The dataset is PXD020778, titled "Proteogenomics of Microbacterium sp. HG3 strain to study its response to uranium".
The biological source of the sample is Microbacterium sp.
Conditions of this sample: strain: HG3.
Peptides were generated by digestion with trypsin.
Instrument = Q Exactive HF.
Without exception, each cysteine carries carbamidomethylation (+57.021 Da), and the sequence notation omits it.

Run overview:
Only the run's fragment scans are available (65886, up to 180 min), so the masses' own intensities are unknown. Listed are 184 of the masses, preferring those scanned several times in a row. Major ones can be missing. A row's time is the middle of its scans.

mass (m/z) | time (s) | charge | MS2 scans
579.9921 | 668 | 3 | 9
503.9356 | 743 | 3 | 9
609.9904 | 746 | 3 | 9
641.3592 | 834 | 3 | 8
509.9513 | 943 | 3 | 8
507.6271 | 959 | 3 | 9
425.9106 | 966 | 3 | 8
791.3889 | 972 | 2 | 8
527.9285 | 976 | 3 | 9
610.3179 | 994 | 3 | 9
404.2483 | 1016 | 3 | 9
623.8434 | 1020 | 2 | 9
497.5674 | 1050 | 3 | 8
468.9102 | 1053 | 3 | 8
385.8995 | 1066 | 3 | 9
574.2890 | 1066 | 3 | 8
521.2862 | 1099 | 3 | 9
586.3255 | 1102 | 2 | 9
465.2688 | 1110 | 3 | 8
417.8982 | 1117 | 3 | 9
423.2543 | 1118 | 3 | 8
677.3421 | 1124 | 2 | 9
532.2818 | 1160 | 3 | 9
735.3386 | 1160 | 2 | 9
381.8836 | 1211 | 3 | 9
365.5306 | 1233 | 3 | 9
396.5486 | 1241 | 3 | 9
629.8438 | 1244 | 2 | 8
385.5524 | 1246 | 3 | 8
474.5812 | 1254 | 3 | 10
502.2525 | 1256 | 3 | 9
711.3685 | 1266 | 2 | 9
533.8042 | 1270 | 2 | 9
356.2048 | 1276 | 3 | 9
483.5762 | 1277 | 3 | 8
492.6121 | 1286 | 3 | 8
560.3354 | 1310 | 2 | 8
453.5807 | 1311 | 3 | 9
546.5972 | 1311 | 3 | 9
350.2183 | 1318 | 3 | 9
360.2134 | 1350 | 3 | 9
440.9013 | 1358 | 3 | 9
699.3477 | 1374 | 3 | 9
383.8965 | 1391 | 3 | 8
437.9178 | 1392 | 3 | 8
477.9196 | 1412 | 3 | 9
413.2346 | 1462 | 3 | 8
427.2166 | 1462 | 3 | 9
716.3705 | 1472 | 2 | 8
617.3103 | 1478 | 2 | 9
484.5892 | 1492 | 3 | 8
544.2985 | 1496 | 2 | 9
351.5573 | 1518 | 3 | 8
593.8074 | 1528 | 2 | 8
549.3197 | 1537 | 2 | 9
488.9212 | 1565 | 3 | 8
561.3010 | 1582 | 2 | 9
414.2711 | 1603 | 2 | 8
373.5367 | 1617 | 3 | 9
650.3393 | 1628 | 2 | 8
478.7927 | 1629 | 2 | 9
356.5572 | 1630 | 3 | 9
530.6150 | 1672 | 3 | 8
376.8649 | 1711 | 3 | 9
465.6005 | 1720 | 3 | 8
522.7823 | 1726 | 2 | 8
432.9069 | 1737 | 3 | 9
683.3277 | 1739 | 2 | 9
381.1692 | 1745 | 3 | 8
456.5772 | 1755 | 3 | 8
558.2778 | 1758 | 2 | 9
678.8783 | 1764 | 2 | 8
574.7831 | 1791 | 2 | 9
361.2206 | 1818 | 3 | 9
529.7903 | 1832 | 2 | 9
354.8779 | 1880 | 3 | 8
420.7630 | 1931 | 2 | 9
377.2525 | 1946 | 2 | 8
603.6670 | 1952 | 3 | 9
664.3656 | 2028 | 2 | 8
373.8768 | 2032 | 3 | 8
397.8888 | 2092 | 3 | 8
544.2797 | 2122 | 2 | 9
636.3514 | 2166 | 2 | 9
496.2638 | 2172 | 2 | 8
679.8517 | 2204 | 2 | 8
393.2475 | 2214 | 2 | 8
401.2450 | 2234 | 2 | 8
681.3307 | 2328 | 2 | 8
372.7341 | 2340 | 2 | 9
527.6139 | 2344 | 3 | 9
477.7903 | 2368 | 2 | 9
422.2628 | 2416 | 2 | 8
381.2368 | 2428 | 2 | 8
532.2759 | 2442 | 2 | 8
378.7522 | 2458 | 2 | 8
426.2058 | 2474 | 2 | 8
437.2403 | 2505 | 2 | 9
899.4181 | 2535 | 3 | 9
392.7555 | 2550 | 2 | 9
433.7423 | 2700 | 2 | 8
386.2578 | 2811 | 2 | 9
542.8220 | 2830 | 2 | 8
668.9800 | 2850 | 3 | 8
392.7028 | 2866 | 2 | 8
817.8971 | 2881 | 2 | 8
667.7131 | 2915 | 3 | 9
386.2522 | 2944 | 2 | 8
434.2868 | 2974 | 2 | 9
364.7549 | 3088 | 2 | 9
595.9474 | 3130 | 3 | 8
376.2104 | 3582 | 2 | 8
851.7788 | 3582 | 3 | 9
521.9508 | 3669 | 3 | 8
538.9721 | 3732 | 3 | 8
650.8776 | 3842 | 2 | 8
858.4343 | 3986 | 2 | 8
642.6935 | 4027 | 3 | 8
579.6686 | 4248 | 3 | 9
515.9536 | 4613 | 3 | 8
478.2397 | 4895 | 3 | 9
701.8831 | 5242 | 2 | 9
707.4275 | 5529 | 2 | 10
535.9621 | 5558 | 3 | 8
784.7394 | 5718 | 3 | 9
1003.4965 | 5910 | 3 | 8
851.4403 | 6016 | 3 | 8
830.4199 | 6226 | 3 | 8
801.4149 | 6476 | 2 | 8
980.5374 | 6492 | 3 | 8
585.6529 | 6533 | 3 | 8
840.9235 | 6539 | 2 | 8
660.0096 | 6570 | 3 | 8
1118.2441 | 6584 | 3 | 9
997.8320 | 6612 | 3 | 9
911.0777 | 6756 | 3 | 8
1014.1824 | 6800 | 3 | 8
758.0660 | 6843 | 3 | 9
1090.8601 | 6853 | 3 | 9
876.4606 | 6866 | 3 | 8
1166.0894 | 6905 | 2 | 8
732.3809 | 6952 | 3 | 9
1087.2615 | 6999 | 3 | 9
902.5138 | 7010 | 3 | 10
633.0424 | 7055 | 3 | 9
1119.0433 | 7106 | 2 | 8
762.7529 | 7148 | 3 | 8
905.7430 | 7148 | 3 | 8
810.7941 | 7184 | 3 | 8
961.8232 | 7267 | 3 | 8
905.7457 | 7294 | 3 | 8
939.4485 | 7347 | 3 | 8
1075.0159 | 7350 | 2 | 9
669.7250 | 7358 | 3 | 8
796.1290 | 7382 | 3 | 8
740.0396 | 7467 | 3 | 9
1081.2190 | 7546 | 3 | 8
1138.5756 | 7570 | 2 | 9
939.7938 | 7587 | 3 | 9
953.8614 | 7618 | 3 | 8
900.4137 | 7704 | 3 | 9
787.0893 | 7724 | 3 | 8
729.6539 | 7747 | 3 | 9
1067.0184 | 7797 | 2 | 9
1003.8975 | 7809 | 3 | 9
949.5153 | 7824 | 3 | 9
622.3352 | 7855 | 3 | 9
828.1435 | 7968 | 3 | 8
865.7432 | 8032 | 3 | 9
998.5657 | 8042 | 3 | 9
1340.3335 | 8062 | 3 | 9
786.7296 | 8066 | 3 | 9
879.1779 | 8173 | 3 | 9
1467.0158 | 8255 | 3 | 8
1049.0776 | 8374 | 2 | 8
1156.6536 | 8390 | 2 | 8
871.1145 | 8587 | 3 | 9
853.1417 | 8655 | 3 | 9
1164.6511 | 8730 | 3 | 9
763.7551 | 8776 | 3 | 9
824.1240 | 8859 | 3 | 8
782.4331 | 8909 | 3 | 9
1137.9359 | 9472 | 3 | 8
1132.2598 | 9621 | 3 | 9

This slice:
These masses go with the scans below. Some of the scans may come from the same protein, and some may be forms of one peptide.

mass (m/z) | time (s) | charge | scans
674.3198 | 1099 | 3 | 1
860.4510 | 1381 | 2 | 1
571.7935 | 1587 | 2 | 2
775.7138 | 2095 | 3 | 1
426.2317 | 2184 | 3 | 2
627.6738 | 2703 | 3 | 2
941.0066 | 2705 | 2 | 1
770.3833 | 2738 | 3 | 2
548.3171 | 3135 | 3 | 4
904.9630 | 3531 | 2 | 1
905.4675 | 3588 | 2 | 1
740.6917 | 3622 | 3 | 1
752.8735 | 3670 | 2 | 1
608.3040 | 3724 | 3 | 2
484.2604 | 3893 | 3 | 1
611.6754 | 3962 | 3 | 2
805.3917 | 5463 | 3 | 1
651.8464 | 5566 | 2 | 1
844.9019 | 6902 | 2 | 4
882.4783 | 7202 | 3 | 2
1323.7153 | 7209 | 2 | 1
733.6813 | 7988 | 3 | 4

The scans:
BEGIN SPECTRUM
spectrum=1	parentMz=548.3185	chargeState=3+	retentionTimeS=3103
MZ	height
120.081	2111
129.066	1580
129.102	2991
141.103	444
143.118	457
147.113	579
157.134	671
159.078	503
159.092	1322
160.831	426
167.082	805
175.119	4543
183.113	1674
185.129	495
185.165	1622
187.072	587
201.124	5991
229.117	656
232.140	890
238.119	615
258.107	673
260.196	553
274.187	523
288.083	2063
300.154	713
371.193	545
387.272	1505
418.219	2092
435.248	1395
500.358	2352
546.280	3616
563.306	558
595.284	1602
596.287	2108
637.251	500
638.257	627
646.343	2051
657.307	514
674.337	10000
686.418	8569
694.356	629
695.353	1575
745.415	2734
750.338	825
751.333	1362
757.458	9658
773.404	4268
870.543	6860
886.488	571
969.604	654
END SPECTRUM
Candidates:
* RFGGQQVLAGEIIVR (0.99)
Peak labels: Imm-F at 120.081; int. AG at 129.066; int. LA-28 at 157.134; int. GE-28 at 159.078; y1 at 175.119; int. LA at 185.129; int. GE at 187.072; int. AGE at 258.107; y2 at 274.187; int. GEI at 300.154; int. LAGE at 371.193; y3 at 387.272; b4 at 418.219; y4 at 500.358; b5 at 546.280; a6 at 646.343; b6-17 at 657.307; b6 at 674.337; y6 at 686.418; a7 at 745.415; y7 at 757.458; b7 at 773.404; y8 at 870.543; b8 at 886.488; y9 at 969.604

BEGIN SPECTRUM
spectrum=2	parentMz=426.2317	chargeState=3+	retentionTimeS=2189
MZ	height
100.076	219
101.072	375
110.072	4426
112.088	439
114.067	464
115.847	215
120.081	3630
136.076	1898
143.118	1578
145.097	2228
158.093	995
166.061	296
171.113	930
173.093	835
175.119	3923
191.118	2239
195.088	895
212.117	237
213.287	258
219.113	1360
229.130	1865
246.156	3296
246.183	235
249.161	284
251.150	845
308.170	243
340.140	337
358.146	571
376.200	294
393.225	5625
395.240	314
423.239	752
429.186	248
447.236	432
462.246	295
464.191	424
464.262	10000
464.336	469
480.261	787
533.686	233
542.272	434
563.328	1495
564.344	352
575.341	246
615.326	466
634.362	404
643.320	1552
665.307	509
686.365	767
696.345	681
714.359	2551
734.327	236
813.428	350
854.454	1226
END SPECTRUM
Candidates:
* TALHGYAVAFAR (0.99)
Peak labels: Imm-H at 110.072; Imm-R-17 at 112.088; Imm-F at 120.081; Imm-Y at 136.076; int. AV-28 at 143.118; a2 at 145.097; y1-17 at 158.093; int. AV at 171.113; b2 at 173.093; y1 at 175.119; int. AF-28 at 191.118; int. HG at 195.088; int. AF at 219.113; y2-17 at 229.130; y2 at 246.156; int. LH at 251.150; int. LHG at 308.170; y3-17 at 376.200; y3 at 393.225; a4 at 395.240; b4 at 423.239; int. HGYA at 429.186; y4-17 at 447.236; b5-18 at 462.246; y4 at 464.262; b5 at 480.261; y5 at 563.328; a6 at 615.326; y6 at 634.362; b6 at 643.320; a7 at 686.365; b7-18 at 696.345; b7 at 714.359; b8 at 813.428; y8 at 854.454

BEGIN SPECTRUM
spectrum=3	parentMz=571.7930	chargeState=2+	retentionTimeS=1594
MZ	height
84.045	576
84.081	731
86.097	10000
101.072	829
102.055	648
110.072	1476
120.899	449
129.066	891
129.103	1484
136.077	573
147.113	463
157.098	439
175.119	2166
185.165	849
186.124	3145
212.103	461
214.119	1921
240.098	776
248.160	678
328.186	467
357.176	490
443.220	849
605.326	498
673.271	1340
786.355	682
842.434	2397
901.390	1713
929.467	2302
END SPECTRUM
Candidates:
* NVSPEAADALR (0.90)
Peak labels: Imm-E-18 at 84.045; Imm-L/I at 86.097; Imm-E at 102.055; y1 at 175.119; a2 at 186.124; b2 at 214.119; y8 at 842.434; y9 at 929.467
Apparently also in the isolation window: GAIDIDDHMR, charge 2, m/z 571.77; its peaks: b2 at 129.066; b4 at 357.176; y3 at 443.220; y5 at 673.271; y6 at 786.355

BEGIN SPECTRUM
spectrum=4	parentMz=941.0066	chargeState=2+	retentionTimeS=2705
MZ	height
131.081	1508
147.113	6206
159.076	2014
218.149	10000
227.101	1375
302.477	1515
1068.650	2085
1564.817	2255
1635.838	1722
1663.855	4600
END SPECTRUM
Candidates:
* SAEGPELEGVRPAASLVAK (0.90)
Peak labels: a2 at 131.081; y1 at 147.113; b2 at 159.076; y2 at 218.149; int. PE at 227.101; y11 at 1068.650; b16 at 1564.817; b17 at 1663.855

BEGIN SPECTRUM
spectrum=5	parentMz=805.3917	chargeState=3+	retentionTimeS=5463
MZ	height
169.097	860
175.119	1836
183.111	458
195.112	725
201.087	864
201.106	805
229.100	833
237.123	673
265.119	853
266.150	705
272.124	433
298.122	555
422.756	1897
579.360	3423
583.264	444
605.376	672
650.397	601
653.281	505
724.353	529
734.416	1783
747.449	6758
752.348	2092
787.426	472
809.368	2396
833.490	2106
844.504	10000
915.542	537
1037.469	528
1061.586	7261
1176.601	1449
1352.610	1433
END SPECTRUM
Candidates: no confident match
Seems to contain ions of: HGHGTYVGPMSLDPMVEALVFR, charge 3, m/z 805.06; its peaks: y1 at 175.119; y5 at 605.376; b6 at 653.281; y6 at 734.416; b7 at 752.348; b8 at 809.368; y7 at 833.490; b10 at 1037.469; y9 at 1061.586; y10 at 1176.601; b13 at 1352.610

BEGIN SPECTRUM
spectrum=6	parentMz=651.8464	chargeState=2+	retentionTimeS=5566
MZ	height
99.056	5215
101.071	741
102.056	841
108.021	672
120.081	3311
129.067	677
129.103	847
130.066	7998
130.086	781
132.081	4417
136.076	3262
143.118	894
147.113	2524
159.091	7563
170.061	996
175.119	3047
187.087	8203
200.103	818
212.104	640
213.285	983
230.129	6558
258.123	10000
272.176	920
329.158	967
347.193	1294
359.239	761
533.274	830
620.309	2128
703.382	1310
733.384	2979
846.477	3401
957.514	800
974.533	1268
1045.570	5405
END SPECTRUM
Candidates:
* AWAQLLSWAEK (0.99)
Peak labels: Imm-Q at 101.071; Imm-E at 102.056; y1-18 at 129.103; y1-17 at 130.086; y1 at 147.113; Imm-W at 159.091; int. AQ at 200.103; a2 at 230.129; b2 at 258.123; b3 at 329.158; y3 at 347.193; y4 at 533.274; y5 at 620.309; y6 at 733.384; y7 at 846.477; y8-17 at 957.514; y8 at 974.533; y9 at 1045.570

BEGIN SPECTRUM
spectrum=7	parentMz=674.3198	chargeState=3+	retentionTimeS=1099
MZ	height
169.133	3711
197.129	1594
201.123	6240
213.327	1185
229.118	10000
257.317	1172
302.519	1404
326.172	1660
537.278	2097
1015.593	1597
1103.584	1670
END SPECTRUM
Candidates:
* VEEPVESKEDENVAYQR (0.60)
Peak labels: int. PV-28 at 169.133; int. PV at 197.129; a2 at 201.123; b2 at 229.118; int. EPV at 326.172; y4 at 537.278

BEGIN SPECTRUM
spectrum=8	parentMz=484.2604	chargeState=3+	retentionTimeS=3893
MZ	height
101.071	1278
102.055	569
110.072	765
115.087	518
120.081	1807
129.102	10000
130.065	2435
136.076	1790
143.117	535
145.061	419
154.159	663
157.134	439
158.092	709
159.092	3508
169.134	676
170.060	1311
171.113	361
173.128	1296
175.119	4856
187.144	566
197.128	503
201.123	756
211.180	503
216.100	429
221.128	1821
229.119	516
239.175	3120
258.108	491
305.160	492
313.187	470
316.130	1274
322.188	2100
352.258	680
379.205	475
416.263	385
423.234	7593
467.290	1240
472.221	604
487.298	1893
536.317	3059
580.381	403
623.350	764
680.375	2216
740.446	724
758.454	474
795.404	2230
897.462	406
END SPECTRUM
Candidates:
* IKWEVDGSLTFR (0.98)
Peak labels: Imm-E at 102.055; Imm-F at 120.081; int. GS at 145.061; y1-17 at 158.092; Imm-W at 159.092; int. SL-28 at 173.128; y1 at 175.119; int. SL at 201.123; int. EV at 229.119; y2-17 at 305.160; int. WE at 316.130; y2 at 322.188; y3 at 423.234; y4 at 536.317; y5 at 623.350; y6 at 680.375; y7 at 795.404
Apparently also in the isolation window: VKGVPVLGTLAQLR, charge 3, m/z 484.31; its peaks: y3 at 416.263; y4 at 487.298; b6 at 580.381; y7 at 758.454

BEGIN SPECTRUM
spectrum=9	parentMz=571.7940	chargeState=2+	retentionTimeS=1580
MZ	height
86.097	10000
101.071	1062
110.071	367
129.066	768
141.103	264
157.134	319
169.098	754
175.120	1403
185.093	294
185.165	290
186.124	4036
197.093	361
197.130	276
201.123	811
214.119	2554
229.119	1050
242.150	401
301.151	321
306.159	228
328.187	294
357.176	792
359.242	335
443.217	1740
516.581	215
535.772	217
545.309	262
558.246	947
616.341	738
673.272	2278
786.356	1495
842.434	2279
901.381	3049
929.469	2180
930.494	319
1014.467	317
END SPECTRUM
Same precursor as scan 3 and at about the same time. Recurring here: scan 3's b2, y1, y8 and y9.
Candidates:
* NVSPEAADALR (0.99)
Peak labels: Imm-L/I at 86.097; y1 at 175.120; int. SP at 185.093; a2 at 186.124; b2-17 at 197.093; b2 at 214.119; b3 at 301.151; y3 at 359.242; y5 at 545.309; y6 at 616.341; y8 at 842.434; y9 at 929.469
Apparently also in the isolation window: GAIDIDDHMR, charge 2, m/z 571.77; its peaks: b2 at 129.066; b3 at 242.150; y2 at 306.159; b4 at 357.176; y3 at 443.217; y4 at 558.246; y5 at 673.272; y6 at 786.356; y7 at 901.381; y8 at 1014.467

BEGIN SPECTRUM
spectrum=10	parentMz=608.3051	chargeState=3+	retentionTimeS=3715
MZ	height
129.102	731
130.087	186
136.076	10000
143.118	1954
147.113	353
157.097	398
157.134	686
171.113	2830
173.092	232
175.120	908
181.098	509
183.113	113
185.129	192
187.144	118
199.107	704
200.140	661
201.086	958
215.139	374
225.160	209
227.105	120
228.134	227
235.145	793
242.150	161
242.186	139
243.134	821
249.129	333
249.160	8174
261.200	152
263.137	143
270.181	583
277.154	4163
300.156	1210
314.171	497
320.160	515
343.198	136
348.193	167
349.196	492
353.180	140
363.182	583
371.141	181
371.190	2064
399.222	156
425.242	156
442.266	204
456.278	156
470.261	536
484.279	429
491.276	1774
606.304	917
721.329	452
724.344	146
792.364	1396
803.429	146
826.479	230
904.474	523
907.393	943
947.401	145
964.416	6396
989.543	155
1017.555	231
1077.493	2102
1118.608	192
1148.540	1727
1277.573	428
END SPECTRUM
Candidates:
* LYVGLEAIGDADDKGMR (0.99)
Peak labels: int. VG-28 at 129.102; Imm-Y at 136.076; int. GL-28 at 143.118; int. VG at 157.097; int. AI-28 at 157.134; int. GL at 171.113; int. EA-28 at 173.092; y1 at 175.120; int. AI at 185.129; int. EA at 201.086; int. LE-28 at 215.139; int. YV-28 at 235.145; int. AIG at 242.150; int. LE at 243.134; a2 at 249.160; int. YV at 263.137; int. VGL at 270.181; b2 at 277.154; int. GLE at 300.156; int. LEA at 314.171; int. YVG at 320.160; y3 at 363.182; int. GLEA at 371.190; int. VGLE at 399.222; y4 at 491.276; y5 at 606.304; y6 at 721.329; y14^2 at 724.344; y7 at 792.364; y8 at 907.393; y9-17 at 947.401; y9 at 964.416; y10 at 1077.493; y11 at 1148.540; y12 at 1277.573

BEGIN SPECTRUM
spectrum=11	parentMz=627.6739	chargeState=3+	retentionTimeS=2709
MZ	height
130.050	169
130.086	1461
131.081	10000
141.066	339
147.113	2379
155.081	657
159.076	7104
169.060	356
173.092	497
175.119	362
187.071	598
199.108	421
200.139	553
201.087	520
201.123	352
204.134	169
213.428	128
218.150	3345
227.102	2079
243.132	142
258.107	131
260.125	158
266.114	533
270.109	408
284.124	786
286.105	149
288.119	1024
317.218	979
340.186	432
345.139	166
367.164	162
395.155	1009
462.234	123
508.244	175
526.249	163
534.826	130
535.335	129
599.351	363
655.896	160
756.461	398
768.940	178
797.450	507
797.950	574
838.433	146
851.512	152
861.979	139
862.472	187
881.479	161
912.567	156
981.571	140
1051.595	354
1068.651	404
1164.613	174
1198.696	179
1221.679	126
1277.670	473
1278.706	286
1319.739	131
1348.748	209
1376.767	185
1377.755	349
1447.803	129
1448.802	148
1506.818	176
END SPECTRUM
The same neutral mass as scan 4, at another charge and at about the same time. Recurring here: scan 4's b2, y1, y2 and y11.
Candidates:
* SAEGPELEGVRPAASLVAK (0.99)
Peak labels: y1-17 at 130.086; a2 at 131.081; b2-18 at 141.066; y1 at 147.113; int. GP at 155.081; b2 at 159.076; int. EG-18 at 169.060; int. AE-28 at 173.092; int. EG at 187.071; int. PE-28 at 199.108; y2-18 at 200.139; int. AE at 201.087; y2-17 at 201.123; y2 at 218.150; int. PE at 227.102; int. EL at 243.132; int. AEG at 258.107; a3 at 260.125; int. EGP-18 at 266.114; b3-18 at 270.109; int. EGP at 284.124; b3 at 288.119; y3 at 317.218; int. PEL at 340.186; b4 at 345.139; int. PELEG at 526.249; y11^2 at 534.826; y12^2 at 599.351; y13^2 at 655.896; y8 at 756.461; y15^2 at 768.940; y16^2 at 797.450; y16^2 isotope at 797.950; y17^2 at 861.979; y9 at 912.567; y11 at 1068.651

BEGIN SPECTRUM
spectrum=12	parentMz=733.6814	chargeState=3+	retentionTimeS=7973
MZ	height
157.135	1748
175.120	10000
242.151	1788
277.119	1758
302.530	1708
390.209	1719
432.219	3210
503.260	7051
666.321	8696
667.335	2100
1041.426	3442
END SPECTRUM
Candidates:
* ALGLADDFELIEDMYAAADR (0.90)
Peak labels: a2 at 157.135; y1 at 175.120; b3 at 242.151; int. FE at 277.119; y4 at 432.219; y5 at 503.260; y6 at 666.321; y9 at 1041.426

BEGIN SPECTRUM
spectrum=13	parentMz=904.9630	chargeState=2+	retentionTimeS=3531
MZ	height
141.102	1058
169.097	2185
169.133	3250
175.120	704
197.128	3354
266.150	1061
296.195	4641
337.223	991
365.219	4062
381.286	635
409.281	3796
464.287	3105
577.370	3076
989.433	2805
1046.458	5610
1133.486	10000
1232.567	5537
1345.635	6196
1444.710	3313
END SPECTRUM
Candidates:
* PAPVVLVSGPEEVCAER (0.99)
Peak labels: a2 at 141.102; b2 at 169.097; int. PV-28 at 169.133; y1 at 175.120; int. PV at 197.128; b3 at 266.150; int. PVV at 296.195; a4 at 337.223; b4 at 365.219; int. PVVL at 409.281; b5 at 464.287; b6 at 577.370; y8 at 989.433; y9 at 1046.458; y10 at 1133.486; y11 at 1232.567; y12 at 1345.635; y13 at 1444.710

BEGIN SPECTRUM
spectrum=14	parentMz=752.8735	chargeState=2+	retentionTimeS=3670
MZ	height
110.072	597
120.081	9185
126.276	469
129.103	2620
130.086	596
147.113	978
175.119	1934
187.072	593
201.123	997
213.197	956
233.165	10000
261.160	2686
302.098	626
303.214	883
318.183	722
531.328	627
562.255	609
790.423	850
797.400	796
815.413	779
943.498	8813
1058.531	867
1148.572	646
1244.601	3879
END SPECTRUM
Candidates:
* FLGEDPWERLDK (0.99)
Peak labels: Imm-F at 120.081; y1-18 at 129.103; y1-17 at 130.086; y1 at 147.113; int. GE at 187.072; a2 at 233.165; b2 at 261.160; int. GED at 302.098; b3 at 318.183; y4 at 531.328; b5 at 562.255; int. PWERLD at 797.400; y7 at 943.498; y8 at 1058.531; y10 at 1244.601

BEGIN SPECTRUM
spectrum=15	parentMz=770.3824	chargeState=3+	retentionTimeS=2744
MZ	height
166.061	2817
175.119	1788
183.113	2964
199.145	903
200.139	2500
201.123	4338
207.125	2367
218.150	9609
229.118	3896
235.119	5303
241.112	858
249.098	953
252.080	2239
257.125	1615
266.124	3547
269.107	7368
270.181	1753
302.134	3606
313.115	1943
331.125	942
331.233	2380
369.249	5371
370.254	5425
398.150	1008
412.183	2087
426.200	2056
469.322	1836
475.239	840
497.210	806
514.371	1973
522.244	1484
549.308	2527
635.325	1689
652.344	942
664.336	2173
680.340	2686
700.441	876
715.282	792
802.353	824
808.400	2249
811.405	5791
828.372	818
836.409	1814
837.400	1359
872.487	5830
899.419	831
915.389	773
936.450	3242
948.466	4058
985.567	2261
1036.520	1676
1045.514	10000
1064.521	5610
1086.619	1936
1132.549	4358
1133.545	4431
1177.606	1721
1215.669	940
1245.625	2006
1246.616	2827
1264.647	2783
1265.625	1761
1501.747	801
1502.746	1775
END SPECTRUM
Candidates:
* LDGGTVHQGAQISPHFDSMLAK (0.99)
Peak labels: y2-18 at 200.139; a2 at 201.123; int. PH-28 at 207.125; y2 at 218.150; b2 at 229.118; int. PH at 235.119; int. QGA at 257.125; int. HQ at 266.124; int. DGGT at 331.125; y3 at 331.233; b5-18 at 426.200; y5 at 549.308; a7 at 652.344; y6 at 664.336; b7 at 680.340; b8 at 808.400; y7 at 811.405; b10 at 936.450; y8 at 948.466; a11 at 1036.520; y9 at 1045.514; b11 at 1064.521; y10 at 1132.549; y10 isotope at 1133.545; b12 at 1177.606; y11 at 1245.625; b13-18 at 1246.616; b13 at 1264.647; y14 at 1501.747

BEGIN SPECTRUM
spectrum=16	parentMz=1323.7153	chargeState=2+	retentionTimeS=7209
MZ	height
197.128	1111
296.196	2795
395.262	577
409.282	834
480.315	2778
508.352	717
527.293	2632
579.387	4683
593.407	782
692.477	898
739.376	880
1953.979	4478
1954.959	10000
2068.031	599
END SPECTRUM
Candidates:
* VPVVLAIPYDVAALEAGEVPDAPSPR as its M+1 isotope (0.90)
Peak labels: b2 at 197.128; b3 at 296.196; b4 at 395.262; int. PVVL at 409.282; b5 at 508.352; y5 at 527.293; b6 at 579.387; int. PVVLAI at 593.407; b7 at 692.477; y7 at 739.376; y19 at 1953.979

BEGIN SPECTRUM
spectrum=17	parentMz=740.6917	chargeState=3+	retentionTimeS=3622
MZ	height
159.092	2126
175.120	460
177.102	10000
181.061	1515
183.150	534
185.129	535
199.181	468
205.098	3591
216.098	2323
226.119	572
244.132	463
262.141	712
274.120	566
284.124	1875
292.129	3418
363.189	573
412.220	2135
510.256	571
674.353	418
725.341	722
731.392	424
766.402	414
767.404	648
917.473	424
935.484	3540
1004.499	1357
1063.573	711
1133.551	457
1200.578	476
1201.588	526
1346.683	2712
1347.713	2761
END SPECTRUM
Candidates:
* GFSQSGFYPADKPISQFTDK (0.90)
Peak labels: a2 at 177.102; b2 at 205.098; int. SQ at 216.098; y2-18 at 244.132; y2 at 262.141; b3-18 at 274.120; int. PAD at 284.124; b3 at 292.129; y3 at 363.189; int. PADK at 412.220; y4 at 510.256; int. PISQFT at 674.353; y6 at 725.341; y8-18 at 917.473; y8 at 935.484; y9 at 1063.573; y12 at 1346.683

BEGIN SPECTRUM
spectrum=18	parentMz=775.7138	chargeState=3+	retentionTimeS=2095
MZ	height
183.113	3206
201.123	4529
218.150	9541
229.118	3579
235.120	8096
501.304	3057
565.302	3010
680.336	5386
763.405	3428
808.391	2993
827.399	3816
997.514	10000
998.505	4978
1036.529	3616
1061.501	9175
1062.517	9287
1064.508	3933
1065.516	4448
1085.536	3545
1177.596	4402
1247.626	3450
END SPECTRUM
Against scan 15, the neutral mass is about 15.99 Da heavier. Recurring here: that scan's b2, b7, b8, b11, b12 and y2. Shifted by that mass: that scan's y5 to 565.302, y7 to 827.399, y9 to 1061.501.
Candidates:
* LDGGTVHQGAQISPHFDSM(ox)LAK (0.75)
* LDGGTVHQGAQISPHFDSMLSK (0.15)
Different peptides fit this precursor.
Peak labels for the leading candidate: a2 at 201.123; y2 at 218.150; b2 at 229.118; int. PH at 235.120; y5-64 at 501.304; y5 at 565.302; b7 at 680.336; b8 at 808.391; y7 at 827.399; y9-64 at 997.514; y9 at 1061.501; b11 at 1064.508; b11 isotope at 1065.516; b12 at 1177.596

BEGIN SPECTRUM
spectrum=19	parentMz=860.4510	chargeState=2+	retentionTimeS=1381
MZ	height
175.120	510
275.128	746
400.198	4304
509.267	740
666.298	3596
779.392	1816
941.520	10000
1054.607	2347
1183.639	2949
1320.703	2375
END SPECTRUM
Candidates:
* VYHHEIPGGQLSNLR (0.90)
Peak labels: y1 at 175.120; int. HH at 275.128; b3 at 400.198; b5 at 666.298; b6 at 779.392; y9 at 941.520; y10 at 1054.607; y11 at 1183.639; y12 at 1320.703

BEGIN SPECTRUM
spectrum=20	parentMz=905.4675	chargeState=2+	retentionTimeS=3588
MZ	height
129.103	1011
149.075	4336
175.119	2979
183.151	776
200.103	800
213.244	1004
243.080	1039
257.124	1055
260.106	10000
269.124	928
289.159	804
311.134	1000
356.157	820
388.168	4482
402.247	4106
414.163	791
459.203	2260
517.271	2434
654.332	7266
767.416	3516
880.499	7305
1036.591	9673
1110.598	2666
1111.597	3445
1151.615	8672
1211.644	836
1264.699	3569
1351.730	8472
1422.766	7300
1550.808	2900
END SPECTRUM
Candidates:
* MQQASLDGVLIHDINR (0.99)
Peak labels: y1 at 175.119; int. QA at 200.103; b2-17 at 243.080; int. QQ at 257.124; b2 at 260.106; y2 at 289.159; b3 at 388.168; y3 at 402.247; b4 at 459.203; y4 at 517.271; y5 at 654.332; y6 at 767.416; y7 at 880.499; y9 at 1036.591; y10 at 1151.615; y11 at 1264.699; y12 at 1351.730; y13 at 1422.766

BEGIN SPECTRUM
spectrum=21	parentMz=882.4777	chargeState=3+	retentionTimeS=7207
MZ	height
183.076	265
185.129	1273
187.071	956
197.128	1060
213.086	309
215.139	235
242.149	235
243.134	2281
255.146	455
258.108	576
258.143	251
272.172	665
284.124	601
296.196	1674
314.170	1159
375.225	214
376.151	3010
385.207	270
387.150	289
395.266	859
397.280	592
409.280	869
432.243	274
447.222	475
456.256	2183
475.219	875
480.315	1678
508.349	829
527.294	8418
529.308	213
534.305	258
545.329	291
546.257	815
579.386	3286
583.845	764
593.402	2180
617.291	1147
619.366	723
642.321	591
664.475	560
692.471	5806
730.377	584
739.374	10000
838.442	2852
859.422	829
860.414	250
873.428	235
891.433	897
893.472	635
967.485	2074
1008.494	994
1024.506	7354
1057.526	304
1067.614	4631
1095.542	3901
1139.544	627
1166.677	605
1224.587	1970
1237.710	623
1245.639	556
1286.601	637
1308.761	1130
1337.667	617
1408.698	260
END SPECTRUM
Candidates:
* VPVVLAIPYDVAALEAGEVPDAPSPR (0.99)
Peak labels: int. LA at 185.129; int. GE at 187.071; b2 at 197.128; int. PD at 213.086; int. LE-28 at 215.139; int. VAA at 242.149; int. LE at 243.134; y2-17 at 255.146; int. EAG at 258.108; y2 at 272.172; int. PDA at 284.124; b3 at 296.196; int. ALE at 314.170; int. PYD at 376.151; int. AALE at 385.207; int. EAGE at 387.150; b4 at 395.266; int. VLAI at 397.280; int. PVVL at 409.280; y4 at 456.256; int. PYDV at 475.219; int. PVVLA at 480.315; b5 at 508.349; y5 at 527.294; int. PYDVA at 546.257; b6 at 579.386; int. PVVLAI at 593.402; int. PYDVAA at 617.291; y6 at 642.321; a7 at 664.475; b7 at 692.471; y7 at 739.374; y8 at 838.442; y9 at 967.485; y10 at 1024.506; b10 at 1067.614; y11 at 1095.542; b11 at 1166.677; y12 at 1224.587; b12 at 1237.710; b13 at 1308.761; y13 at 1337.667; y14 at 1408.698

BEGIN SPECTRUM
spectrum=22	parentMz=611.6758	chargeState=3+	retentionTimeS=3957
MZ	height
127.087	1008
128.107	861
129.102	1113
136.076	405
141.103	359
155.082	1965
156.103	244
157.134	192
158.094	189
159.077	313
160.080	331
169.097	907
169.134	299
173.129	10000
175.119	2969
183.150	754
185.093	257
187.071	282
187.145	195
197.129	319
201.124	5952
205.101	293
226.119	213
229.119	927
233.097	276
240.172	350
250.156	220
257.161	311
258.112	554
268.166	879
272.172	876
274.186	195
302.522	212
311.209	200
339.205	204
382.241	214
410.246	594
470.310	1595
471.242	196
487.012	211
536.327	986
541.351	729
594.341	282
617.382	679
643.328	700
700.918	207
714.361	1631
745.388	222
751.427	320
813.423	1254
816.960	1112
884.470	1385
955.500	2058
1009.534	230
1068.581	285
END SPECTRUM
Candidates:
* TVMTTLN(deam)GQLRPVFVR (0.80)
Peak labels: y1-17 at 158.094; int. PV-28 at 169.134; a2 at 173.129; y1 at 175.119; int. PV at 197.129; b2 at 201.124; int. MT-28 at 205.101; int. LN(deam) at 229.119; int. MT at 233.097; y2-17 at 257.161; y2 at 274.186; y9^2 at 536.327; y5 at 617.382; y12^2 at 700.918; y13^2 at 751.427; y14^2 at 816.960

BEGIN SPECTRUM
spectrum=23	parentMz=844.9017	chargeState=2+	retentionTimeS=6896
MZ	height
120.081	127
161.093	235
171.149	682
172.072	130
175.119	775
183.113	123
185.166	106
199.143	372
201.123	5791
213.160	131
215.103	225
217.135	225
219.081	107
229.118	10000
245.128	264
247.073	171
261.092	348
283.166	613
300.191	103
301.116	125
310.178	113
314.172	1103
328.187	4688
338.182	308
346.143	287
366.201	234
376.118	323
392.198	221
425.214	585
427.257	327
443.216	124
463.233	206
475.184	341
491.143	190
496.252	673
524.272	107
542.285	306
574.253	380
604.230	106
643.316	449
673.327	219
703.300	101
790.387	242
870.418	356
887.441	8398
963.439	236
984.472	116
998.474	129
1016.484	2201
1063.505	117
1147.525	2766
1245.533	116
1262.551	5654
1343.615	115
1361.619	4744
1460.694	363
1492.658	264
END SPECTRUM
Candidates:
* DLVVDMEPFFASYR (0.99)
Peak labels: Imm-F at 120.081; int. VV-28 at 171.149; y1 at 175.119; int. LV-28 at 185.166; int. VV at 199.143; a2 at 201.123; int. LV at 213.160; int. VD at 215.103; int. PF-28 at 217.135; int. DM-28 at 219.081; b2 at 229.118; int. PF at 245.128; int. DM at 247.073; int. ME at 261.092; a3 at 300.191; b3-18 at 310.178; int. VVD at 314.172; b3 at 328.187; y2 at 338.182; int. VDM at 346.143; int. DME at 376.118; int. PFF at 392.198; y3 at 425.214; b4 at 427.257; int. PFFA at 463.233; int. VDME at 475.184; y4 at 496.252; b5-18 at 524.272; b5 at 542.285; y5 at 643.316; b6 at 673.327; y6 at 790.387; y7-17 at 870.418; y7 at 887.441; y8-18 at 998.474; y8 at 1016.484; y9 at 1147.525; y10-17 at 1245.533; y10 at 1262.551; y11-18 at 1343.615; y11 at 1361.619; y12 at 1460.694

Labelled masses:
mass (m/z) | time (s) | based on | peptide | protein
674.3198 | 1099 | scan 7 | VEEPVESKEDENVAYQR (uncertain) | -
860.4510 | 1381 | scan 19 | VYHHEIPGGQLSNLR | Pyruvate carboxylase (A0AAD3X5Q4)
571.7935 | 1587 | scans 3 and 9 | NVSPEAADALR | -
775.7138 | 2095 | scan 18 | LDGGTVHQGAQISPHFDSM(ox)LAK (uncertain) | Pyruvate carboxylase (A0AAD3X5Q4), if the peptide is right
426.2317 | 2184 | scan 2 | TALHGYAVAFAR | Pyruvate carboxylase (A0AAD3X5Q4)
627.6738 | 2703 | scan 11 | SAEGPELEGVRPAASLVAK | -
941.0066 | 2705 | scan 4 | SAEGPELEGVRPAASLVAK | -
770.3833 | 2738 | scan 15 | LDGGTVHQGAQISPHFDSMLAK | Pyruvate carboxylase (A0AAD3X5Q4)
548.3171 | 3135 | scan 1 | RFGGQQVLAGEIIVR | rpmA
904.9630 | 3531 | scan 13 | PAPVVLVSGPEEVCAER | -
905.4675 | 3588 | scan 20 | MQQASLDGVLIHDINR | -
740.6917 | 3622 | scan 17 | GFSQSGFYPADKPISQFTDK | -
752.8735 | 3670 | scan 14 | FLGEDPWERLDK | Pyruvate carboxylase (A0AAD3X5Q4)
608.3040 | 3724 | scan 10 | LYVGLEAIGDADDKGMR | Pyruvate carboxylase (A0AAD3X5Q4)
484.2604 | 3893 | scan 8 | IKWEVDGSLTFR | Succinate dehydrogenase iron-sulfur subunit (A0ACD4B9V7)
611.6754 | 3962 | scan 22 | TVMTTLN(deam)GQLRPVFVR (uncertain) | Pyruvate carboxylase (A0AAD3X5Q4), if the peptide is right
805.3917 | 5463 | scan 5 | unassigned | -
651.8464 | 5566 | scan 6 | AWAQLLSWAEK | -
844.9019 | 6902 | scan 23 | DLVVDMEPFFASYR | Succinate dehydrogenase iron-sulfur subunit (A0ACD4B9V7)
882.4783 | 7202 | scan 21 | VPVVLAIPYDVAALEAGEVPDAPSPR | -
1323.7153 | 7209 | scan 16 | VPVVLAIPYDVAALEAGEVPDAPSPR as its M+1 isotope | -
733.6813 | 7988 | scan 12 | ALGLADDFELIEDMYAAADR | Pyruvate carboxylase (A0AAD3X5Q4)

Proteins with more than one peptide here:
- Scans 2, 10, 12, 14, 15 and 19: 6 peptides of Pyruvate carboxylase (F6W70_10440, A0AAD3X5Q4, Microbacterium maritypicum). These scans cover residues 253-264, 375-396, 584-595, 825-839, 844-863 and 1013-1029 of its 1135 residues. Scans 18 and 22 may belong here too.
- Scans 8 and 23: 2 peptides of Succinate dehydrogenase iron-sulfur subunit (NMQ05_06185, A0ACD4B9V7, Microbacterium maritypicum). These scans cover residues 60-71 and 120-133 of its 255 residues.